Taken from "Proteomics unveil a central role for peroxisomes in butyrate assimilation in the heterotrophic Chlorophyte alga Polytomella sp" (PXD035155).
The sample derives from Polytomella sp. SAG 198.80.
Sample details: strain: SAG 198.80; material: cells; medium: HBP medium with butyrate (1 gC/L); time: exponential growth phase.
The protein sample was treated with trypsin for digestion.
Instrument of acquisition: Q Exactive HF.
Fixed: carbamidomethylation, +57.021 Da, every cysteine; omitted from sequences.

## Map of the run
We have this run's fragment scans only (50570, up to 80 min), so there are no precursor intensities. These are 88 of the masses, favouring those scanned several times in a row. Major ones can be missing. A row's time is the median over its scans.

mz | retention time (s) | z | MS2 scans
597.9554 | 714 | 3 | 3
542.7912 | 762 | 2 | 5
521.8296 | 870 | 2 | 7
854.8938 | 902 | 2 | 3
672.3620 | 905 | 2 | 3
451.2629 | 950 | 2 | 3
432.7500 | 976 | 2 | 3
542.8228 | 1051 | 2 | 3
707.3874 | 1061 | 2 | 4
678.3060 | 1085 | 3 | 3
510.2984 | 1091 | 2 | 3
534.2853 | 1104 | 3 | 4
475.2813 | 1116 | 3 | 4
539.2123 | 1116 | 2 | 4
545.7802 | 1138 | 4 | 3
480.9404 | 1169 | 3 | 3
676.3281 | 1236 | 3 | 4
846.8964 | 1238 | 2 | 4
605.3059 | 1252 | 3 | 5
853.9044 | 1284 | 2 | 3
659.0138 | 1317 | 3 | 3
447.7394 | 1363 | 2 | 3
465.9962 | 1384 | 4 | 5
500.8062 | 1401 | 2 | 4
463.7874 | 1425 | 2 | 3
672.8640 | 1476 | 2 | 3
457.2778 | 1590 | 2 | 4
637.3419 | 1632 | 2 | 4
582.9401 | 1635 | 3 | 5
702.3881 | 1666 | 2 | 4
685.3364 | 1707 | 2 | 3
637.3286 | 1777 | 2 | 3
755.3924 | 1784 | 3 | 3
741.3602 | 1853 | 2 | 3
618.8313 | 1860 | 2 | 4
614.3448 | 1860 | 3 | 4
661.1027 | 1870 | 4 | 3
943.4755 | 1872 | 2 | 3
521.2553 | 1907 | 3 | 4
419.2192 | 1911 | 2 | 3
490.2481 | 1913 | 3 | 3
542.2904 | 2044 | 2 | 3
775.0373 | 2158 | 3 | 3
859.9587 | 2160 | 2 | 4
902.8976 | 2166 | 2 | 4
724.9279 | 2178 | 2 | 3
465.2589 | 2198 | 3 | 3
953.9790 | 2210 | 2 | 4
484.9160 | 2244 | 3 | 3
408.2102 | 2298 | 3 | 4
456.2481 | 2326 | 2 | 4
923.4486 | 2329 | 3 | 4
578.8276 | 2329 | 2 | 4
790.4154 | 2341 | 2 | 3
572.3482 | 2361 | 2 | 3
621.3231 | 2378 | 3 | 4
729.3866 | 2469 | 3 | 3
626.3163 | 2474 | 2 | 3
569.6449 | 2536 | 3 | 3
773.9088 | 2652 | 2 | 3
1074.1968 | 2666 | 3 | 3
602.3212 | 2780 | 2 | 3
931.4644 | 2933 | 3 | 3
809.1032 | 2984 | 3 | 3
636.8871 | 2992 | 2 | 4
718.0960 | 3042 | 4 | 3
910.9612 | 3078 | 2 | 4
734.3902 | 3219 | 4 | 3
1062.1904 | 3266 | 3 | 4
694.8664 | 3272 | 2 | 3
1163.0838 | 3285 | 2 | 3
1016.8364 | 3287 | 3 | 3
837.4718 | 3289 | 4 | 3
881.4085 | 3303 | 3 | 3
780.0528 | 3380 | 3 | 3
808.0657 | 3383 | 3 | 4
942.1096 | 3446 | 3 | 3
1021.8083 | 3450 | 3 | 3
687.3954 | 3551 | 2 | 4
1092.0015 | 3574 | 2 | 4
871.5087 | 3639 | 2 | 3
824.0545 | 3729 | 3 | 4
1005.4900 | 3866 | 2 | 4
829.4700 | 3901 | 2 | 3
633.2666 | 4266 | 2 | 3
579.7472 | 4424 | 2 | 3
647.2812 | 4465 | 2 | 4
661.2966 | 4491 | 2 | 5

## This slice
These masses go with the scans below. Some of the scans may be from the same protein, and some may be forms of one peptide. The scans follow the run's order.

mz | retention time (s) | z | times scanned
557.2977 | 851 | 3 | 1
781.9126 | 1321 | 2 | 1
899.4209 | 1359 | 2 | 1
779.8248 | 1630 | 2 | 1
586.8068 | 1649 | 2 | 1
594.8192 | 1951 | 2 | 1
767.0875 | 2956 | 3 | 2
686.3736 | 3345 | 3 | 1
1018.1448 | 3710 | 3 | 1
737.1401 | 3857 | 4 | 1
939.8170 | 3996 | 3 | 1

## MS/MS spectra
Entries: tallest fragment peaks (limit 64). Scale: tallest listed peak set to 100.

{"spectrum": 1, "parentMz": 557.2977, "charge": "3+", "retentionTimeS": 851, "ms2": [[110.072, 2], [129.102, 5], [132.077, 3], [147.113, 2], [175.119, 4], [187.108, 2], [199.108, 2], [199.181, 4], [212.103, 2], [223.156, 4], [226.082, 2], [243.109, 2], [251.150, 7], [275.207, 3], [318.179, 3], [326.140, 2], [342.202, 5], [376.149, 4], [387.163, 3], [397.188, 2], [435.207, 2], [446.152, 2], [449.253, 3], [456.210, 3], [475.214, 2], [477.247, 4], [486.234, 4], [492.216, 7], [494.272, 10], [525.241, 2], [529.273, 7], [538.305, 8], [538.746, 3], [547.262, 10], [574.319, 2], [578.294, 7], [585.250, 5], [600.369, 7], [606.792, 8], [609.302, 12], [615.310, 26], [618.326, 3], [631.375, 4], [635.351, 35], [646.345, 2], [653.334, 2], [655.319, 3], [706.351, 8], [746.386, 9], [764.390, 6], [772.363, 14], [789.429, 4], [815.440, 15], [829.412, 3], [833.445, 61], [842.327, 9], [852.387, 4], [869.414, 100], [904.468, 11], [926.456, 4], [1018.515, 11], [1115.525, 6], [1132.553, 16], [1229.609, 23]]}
Top candidate: ILDVPNNASDQDIKK (confidence 99%)
From: J domain-containing protein (PPAR00522_LOCUS21891, A0A7S0VPK8, Polytomella parva)
Fragment assignments: 129.102 (y1-H2O+); 147.113 (y1+); 199.181 (a2+); 212.103 (PN internal); 275.207 (y2+); 342.202 (b3+); 387.163 (NNAS internal); 446.152 (SDQD internal); 606.792 (y11-NH3++); 615.310 (y11++); 631.375 (y5+); 833.445 (y7+); 904.468 (y8+); 1018.515 (y9+); 1115.525 (y10-NH3+); 1132.553 (y10+); 1229.609 (y11+)

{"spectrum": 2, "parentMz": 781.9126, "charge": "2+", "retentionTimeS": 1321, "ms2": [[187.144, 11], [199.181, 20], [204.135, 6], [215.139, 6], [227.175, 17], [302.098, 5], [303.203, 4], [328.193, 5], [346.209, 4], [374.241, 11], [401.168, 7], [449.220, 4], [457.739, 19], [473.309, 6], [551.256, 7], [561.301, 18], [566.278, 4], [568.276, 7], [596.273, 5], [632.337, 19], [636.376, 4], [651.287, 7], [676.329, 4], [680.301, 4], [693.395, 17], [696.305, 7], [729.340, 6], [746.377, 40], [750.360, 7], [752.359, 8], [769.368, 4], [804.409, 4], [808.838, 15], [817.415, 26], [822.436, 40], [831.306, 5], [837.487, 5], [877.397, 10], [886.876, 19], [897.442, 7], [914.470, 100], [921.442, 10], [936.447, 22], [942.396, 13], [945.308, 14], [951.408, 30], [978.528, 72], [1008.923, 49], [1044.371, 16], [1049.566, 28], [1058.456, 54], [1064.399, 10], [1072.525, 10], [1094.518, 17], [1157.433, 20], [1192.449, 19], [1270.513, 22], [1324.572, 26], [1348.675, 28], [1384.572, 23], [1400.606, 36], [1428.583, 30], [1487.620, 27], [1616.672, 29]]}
Top candidate: TIANNAGVEGYVAVGK (confidence 99%)
From: Uncharacterized protein (PPAR00522_LOCUS16355, A0A7S0YJP8, Polytomella parva)
Fragment assignments: 187.144 (a2+); 204.135 (y2+); 215.139 (b2+); 303.203 (y3+); 374.241 (y4+); 473.309 (y5+); 568.276 (b6-NH3+); 636.376 (y6+); 693.395 (y7+); 822.436 (y8+); 978.528 (y10+); 1049.566 (y11+)

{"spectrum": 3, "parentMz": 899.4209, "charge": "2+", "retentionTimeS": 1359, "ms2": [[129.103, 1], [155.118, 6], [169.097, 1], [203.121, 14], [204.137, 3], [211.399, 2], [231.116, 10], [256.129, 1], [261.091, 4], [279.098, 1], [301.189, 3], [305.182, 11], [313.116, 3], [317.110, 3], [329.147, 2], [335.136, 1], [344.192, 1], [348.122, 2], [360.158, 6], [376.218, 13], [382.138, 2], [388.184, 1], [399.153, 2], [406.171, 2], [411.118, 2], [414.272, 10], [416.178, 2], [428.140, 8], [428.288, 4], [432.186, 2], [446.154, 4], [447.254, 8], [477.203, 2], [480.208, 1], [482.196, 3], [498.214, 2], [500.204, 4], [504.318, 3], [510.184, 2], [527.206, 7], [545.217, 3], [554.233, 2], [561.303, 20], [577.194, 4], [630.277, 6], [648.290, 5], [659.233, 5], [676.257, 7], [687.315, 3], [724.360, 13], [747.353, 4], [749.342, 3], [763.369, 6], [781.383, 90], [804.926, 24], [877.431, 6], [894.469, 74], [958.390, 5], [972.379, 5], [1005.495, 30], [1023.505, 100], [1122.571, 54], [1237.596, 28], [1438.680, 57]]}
Top candidate: VMESNDVELGYNAATGK (confidence 99%)
From: Uncharacterized protein (PPAR00522_LOCUS16355, A0A7S0YJP8, Polytomella parva)
Fragment assignments: 129.103 (y1-H2O+); 203.121 (a2+); 204.137 (y2+); 231.116 (b2+); 261.091 (ME internal); 305.182 (y3+); 317.110 (SND internal); 329.147 (NDV internal); 335.136 (GYN internal); 348.122 (MES internal); 360.158 (b3+); 376.218 (y4+); 406.171 (GYNA internal); 416.178 (SNDV internal); 446.154 (ESND internal); 447.254 (y5+); 561.303 (y6+); 659.233 (b6-NH3+); 676.257 (b6+); 724.360 (y7+); 763.369 (y8-H2O+); 781.383 (y8+); 877.431 (y9-NH3+); 894.469 (y9+); 1005.495 (y10-H2O+); 1023.505 (y10+); 1122.571 (y11+); 1237.596 (y12+); 1438.680 (y14+)

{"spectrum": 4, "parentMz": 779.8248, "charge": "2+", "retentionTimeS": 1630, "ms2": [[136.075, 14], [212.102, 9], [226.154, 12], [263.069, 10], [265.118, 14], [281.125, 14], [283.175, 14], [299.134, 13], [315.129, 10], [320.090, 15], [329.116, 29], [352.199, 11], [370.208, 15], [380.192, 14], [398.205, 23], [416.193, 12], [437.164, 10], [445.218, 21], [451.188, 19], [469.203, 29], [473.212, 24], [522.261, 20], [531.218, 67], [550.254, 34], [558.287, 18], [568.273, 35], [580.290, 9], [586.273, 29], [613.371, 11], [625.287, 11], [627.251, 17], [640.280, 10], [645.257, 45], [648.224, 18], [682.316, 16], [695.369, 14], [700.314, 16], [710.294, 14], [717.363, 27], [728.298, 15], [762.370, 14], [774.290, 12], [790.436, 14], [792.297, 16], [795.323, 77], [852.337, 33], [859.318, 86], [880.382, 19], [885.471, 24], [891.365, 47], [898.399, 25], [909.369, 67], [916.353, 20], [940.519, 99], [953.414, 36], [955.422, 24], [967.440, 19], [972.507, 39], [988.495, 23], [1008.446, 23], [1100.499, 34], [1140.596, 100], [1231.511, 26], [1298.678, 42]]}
Top candidate: STSGPGVGGPGGFGDM[+15.9949]Y (confidence 80%); else none of these (confidence 20%)
From: Uncharacterized protein (PPAR00522_LOCUS16355, A0A7S0YJP8, Polytomella parva), if the peptide is right
Fragment assignments: 136.075 (Imm-Y); 315.129 (b4-H2O+); 329.116 (y2+); 437.164 (y4-CH4SO+); 469.203 (b6-H2O+); 568.273 (b7-H2O+); 586.273 (b7+); 625.287 (b8-H2O+); 648.224 (y5+); 682.316 (b9-H2O+); 700.314 (b9+); 795.323 (y8-CH4SO+); 852.337 (y9-CH4SO+); 859.318 (y8+); 916.353 (y9+)

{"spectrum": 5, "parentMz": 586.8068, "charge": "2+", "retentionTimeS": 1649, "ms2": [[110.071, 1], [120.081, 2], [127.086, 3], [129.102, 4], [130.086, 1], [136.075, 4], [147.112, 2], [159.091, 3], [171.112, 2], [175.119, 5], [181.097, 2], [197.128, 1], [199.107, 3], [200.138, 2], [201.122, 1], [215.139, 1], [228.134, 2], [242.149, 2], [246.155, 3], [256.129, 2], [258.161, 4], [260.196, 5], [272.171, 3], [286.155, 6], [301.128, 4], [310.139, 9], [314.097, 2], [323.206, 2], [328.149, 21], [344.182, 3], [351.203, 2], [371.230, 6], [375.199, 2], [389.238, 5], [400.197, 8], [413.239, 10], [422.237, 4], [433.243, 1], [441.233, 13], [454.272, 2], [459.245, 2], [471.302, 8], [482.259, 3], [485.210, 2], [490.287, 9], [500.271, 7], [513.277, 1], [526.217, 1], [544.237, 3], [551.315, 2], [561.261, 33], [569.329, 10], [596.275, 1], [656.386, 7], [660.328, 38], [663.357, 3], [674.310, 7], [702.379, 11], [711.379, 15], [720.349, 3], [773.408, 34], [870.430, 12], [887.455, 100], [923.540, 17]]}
Top candidate: VWNLVGEEAR (confidence 99%)
From: a variant or close relative of Large ribosomal subunit protein uL15/eL18 domain-containing protein (PPAR00522_LOCUS15664, A0A7S0VG48, Polytomella parva)
Fragment assignments: 159.091 (Imm-W); 175.119 (y1+); 200.138 (NL-CO internal); 228.134 (NL internal); 246.155 (y2+); 258.161 (a2+); 286.155 (b2+); 301.128 (WN internal); 375.199 (y3+); 400.197 (b3+); 513.277 (b4+); 544.237 (y5-NH3+); 561.261 (y5+); 660.328 (y6+); 773.408 (y7+); 870.430 (y8-NH3+); 887.455 (y8+)

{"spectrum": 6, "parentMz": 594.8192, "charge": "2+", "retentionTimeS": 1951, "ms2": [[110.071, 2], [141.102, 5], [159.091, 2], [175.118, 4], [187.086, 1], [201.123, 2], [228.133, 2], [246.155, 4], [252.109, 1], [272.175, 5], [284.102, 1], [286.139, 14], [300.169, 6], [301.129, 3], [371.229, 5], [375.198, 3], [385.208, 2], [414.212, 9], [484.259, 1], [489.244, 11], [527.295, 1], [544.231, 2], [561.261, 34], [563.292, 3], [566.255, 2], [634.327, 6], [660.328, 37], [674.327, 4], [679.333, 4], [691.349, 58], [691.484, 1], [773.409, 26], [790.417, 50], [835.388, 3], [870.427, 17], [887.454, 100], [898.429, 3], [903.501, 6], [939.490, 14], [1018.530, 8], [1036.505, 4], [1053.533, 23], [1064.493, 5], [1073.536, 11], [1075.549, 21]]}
Top candidate: LWNLVGEEAR isolated at M+2 (confidence 99%)
From: Large ribosomal subunit protein uL15/eL18 domain-containing protein (PPAR00522_LOCUS15664, A0A7S0VG48, Polytomella parva)
Fragment assignments: 159.091 (Imm-W); 175.118 (y1+); 228.133 (NL internal); 246.155 (y2+); 272.175 (a2+); 286.139 (VGE internal); 300.169 (b2+); 301.129 (WN internal); 375.198 (y3+); 414.212 (b3+); 527.295 (b4+); 544.231 (y5-NH3+); 561.261 (y5+); 660.328 (y6+); 773.409 (y7+); 870.427 (y8-NH3+); 887.454 (y8+); 1073.536 (y9+)

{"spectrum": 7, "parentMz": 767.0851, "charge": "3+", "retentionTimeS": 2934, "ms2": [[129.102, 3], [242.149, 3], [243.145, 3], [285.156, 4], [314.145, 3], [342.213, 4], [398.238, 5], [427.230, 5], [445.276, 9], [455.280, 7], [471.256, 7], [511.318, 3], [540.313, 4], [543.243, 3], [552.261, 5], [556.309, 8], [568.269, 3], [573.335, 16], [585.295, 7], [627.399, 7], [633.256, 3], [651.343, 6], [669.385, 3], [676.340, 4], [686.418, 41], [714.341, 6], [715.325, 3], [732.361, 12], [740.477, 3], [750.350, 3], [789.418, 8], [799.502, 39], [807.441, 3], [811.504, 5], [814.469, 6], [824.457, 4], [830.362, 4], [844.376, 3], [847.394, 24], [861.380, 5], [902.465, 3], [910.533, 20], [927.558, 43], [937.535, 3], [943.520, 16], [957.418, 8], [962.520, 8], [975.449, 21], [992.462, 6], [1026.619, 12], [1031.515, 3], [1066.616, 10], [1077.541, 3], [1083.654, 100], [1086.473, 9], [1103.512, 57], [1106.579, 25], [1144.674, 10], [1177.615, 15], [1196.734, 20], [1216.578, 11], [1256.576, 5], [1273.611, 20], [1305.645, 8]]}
Top candidate: NKVENFDQQIGVQIIQNALK (confidence 99%)
From: Uncharacterized protein (PPAR00522_LOCUS16355, A0A7S0YJP8, Polytomella parva)
Fragment assignments: 129.102 (y1-H2O+); 242.149 (QI internal); 243.145 (b2+); 285.156 (GVQ internal); 314.145 (QNA internal); 342.213 (b3+); 398.238 (QIGV internal); 427.230 (QQIG internal); 445.276 (y4+); 471.256 (b4+); 552.261 (b9++); 556.309 (y5-NH3+); 568.269 (b5-NH3+); 573.335 (y5+); 585.295 (b5+); 669.385 (y6-NH3+); 686.418 (y6+); 732.361 (b6+); 799.502 (y7+); 830.362 (b7-NH3+); 847.394 (b7+); 910.533 (y8-NH3+); 927.558 (y8+); 975.449 (b8+); 1026.619 (y9+); 1066.616 (y10-NH3+); 1083.654 (y10+); 1086.473 (b9-NH3+); 1103.512 (b9+); 1196.734 (y11+); 1216.578 (b10+); 1256.576 (b11-NH3+); 1273.611 (b11+)

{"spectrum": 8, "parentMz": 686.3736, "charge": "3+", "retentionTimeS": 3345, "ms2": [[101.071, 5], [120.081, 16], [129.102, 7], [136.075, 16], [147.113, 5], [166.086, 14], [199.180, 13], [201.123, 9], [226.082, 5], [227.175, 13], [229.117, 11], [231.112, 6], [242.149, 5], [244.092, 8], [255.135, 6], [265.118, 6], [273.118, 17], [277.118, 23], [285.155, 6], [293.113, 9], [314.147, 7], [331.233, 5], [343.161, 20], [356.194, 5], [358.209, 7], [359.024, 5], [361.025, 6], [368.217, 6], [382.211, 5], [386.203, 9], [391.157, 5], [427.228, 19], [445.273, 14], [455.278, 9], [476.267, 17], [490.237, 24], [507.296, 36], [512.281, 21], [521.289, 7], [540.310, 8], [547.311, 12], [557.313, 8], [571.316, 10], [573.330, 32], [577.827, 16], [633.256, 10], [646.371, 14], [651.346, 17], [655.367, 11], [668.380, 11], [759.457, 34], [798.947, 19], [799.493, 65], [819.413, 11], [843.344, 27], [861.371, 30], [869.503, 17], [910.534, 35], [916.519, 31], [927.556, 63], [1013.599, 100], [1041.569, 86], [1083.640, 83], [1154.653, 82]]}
Relative to scan 7, the neutral mass is about 242.13 Da lighter. The peaks in common include scan 7's y4+, y5+, y7+, y8+ and y10+. Shifted by that mass: scan 7's b4+ to 229.117 (b2+ here), b5+ to 343.161 (b3+ here), b6+ to 490.237 (b4+ here), b9+ to 861.371 (b7+ here).
Top candidate: VENFDQQIGVQIIQNALK (confidence 99%)
From: Uncharacterized protein (PPAR00522_LOCUS16355, A0A7S0YJP8, Polytomella parva)
Fragment assignments: 101.071 (Imm-Q); 120.081 (Imm-F); 129.102 (y1-H2O+); 147.113 (y1+); 201.123 (a2+); 229.117 (b2+); 285.155 (GVQ internal); 314.147 (QNA internal); 331.233 (y3+); 343.161 (b3+); 356.194 (IQN internal); 391.157 (ENF internal); 427.228 (QQIG internal); 445.273 (y4+); 490.237 (b4+); 573.330 (y5+); 799.493 (y7+); 843.344 (b7-H2O+); 861.371 (b7+); 910.534 (y8-NH3+); 927.556 (y8+); 1083.640 (y10+)

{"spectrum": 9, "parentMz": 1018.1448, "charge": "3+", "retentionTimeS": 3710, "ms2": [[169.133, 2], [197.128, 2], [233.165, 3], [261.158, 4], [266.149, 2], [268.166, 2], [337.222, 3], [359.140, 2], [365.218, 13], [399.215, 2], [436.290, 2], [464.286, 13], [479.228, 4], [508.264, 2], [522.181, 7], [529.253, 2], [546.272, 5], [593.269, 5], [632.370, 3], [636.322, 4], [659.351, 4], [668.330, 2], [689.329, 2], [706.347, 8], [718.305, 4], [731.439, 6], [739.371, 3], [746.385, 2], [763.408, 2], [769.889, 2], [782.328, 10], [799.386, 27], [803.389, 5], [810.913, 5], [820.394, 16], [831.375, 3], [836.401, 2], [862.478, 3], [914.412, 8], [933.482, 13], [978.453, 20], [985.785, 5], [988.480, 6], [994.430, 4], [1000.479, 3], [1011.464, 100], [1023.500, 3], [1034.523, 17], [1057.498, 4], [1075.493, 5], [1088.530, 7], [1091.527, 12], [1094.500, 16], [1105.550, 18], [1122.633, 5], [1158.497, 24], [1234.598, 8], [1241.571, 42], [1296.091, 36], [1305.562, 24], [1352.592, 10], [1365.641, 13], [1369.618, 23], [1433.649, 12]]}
Top candidate: FIYDQDPVIASVGDVQFM[+15.9949]PDYQWFR (confidence 99%)
From: mitochondrial processing peptidase (PPAR00522_LOCUS13793, A0A7S0V6E6, Polytomella parva)
Fragment assignments: 169.133 (PV-CO internal); 197.128 (PV internal); 233.165 (a2+); 261.158 (b2+); 508.264 (y3+); 522.181 (YDQD internal); 636.322 (y4+); 782.328 (b6+); 799.386 (y5+); 914.412 (y6+); 978.453 (b8+); 994.430 (y7-NH3+); 1011.464 (y7+); 1091.527 (b9+); 1094.500 (y8-CH4SO+); 1158.497 (y8+); 1241.571 (y9-CH4SO+); 1305.562 (y9+); 1369.618 (y10-CH4SO+)

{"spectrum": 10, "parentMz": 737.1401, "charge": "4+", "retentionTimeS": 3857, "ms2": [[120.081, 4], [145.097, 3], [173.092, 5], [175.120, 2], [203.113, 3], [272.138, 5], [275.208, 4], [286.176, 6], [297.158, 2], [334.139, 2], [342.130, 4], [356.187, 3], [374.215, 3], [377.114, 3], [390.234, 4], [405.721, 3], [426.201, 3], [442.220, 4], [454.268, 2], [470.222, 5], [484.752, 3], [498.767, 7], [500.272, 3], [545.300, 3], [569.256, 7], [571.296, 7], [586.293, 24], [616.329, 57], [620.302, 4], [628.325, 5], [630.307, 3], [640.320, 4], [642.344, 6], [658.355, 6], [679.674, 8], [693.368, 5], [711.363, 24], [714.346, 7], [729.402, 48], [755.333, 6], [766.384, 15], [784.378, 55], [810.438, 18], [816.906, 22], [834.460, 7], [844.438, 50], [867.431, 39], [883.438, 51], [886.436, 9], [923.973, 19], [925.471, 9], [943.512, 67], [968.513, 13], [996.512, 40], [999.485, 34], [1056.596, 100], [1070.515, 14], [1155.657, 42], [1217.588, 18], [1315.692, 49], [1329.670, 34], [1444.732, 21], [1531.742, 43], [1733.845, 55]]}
Top candidate: TALVDAASVASLITTSECVIVDLPEDKK (confidence 99%)
From: Uncharacterized protein (PPAR00522_LOCUS16355, A0A7S0YJP8, Polytomella parva)
Fragment assignments: 145.097 (a2+); 173.092 (b2+); 275.208 (y2+); 286.176 (b3+); 342.130 (PED internal); 377.114 (SEC internal); 390.234 (y3+); 470.222 (PEDK internal); 500.272 (b5+); 616.329 (y5+); 642.344 (b7+); 658.355 (y11++); 711.363 (b8-H2O+); 714.346 (y12-NH3++); 729.402 (y6+); 766.384 (y13++); 810.438 (b9-H2O+); 816.906 (y14++); 844.438 (y7+); 867.431 (y15++); 923.973 (y16++); 943.512 (y8+); 968.513 (b11-H2O+); 1056.596 (y9+); 1155.657 (y10+); 1315.692 (y11+); 1444.732 (y12+); 1531.742 (y13+); 1733.845 (y15+)

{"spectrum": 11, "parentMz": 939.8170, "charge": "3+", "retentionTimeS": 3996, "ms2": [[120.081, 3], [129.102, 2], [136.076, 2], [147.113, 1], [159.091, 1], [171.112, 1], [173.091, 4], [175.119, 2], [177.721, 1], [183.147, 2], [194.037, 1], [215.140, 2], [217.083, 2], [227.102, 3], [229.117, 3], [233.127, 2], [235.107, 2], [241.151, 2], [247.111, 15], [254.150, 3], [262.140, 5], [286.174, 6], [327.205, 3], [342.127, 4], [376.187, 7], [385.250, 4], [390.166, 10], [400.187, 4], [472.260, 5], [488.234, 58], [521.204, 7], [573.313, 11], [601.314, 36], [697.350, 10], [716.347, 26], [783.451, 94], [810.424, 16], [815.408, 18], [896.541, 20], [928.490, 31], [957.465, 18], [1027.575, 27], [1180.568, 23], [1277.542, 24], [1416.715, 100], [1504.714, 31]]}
Relative to scan 10, this peptide measures about 128.10 Da lighter. Shared peaks include that scan's b2+ and b3+. Shifted by that mass: that scan's y3+ to 262.140 (y2+ here), y5+ to 488.234 (y4+ here), y6+ to 601.314 (y5+ here), y7+ to 716.347 (y6+ here), y8+ to 815.408 (y7+ here).
Top candidate: TALVDAASVASLITTSECVIVDLPEDK (confidence 90%)
From: Uncharacterized protein (PPAR00522_LOCUS16355, A0A7S0YJP8, Polytomella parva)
Fragment assignments: 129.102 (y1-H2O+); 147.113 (y1+); 171.112 (VA internal); 173.091 (b2+); 215.140 (IT internal); 217.083 (SE internal); 227.102 (PE internal); 229.117 (DL internal); 262.140 (y2+); 286.174 (b3+); 342.127 (PED internal); 385.250 (b4+); 472.260 (CVIV internal); 488.234 (y4+); 601.314 (y5+); 716.347 (y6+); 810.424 (b9-H2O+); 815.408 (y7+); 928.490 (y8+); 1027.575 (y9+); 1504.714 (y13+)

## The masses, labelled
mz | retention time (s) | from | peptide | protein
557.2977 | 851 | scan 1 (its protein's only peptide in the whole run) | ILDVPNNASDQDIKK | J domain-containing protein (A0A7S0VPK8) (rests on one peptide)
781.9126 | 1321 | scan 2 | TIANNAGVEGYVAVGK | Uncharacterized protein (A0A7S0YJP8)
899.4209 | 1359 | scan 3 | VMESNDVELGYNAATGK | Uncharacterized protein (A0A7S0YJP8)
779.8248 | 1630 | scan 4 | STSGPGVGGPGGFGDM[+15.9949]Y (uncertain) | Uncharacterized protein (A0A7S0YJP8), if the peptide is right
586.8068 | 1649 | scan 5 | VWNLVGEEAR | a variant or close relative of Large ribosomal subunit protein uL15/eL18 domain-containing protein (A0A7S0VG48)
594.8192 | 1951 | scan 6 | LWNLVGEEAR isolated at M+2 | Large ribosomal subunit protein uL15/eL18 domain-containing protein (A0A7S0VG48)
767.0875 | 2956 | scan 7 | NKVENFDQQIGVQIIQNALK | Uncharacterized protein (A0A7S0YJP8)
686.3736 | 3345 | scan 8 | VENFDQQIGVQIIQNALK | Uncharacterized protein (A0A7S0YJP8)
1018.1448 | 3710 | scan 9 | FIYDQDPVIASVGDVQFM[+15.9949]PDYQWFR | mitochondrial processing peptidase (A0A7S0V6E6)
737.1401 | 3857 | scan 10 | TALVDAASVASLITTSECVIVDLPEDKK | Uncharacterized protein (A0A7S0YJP8)
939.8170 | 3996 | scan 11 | TALVDAASVASLITTSECVIVDLPEDK | Uncharacterized protein (A0A7S0YJP8)

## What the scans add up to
- Scans 2, 3, 7, 8, 10 and 11: 6 peptides of Uncharacterized protein (PPAR00522_LOCUS16355, A0A7S0YJP8, Polytomella parva). These scans cover residues 64-83, 88-120 and 138-165 of its 182 residues. Scan 4 may belong here too.
- Scans 5 and 6: 2 peptides of Large ribosomal subunit protein uL15/eL18 domain-containing protein (PPAR00522_LOCUS15664, A0A7S0VG48, Polytomella parva) or of its close relatives.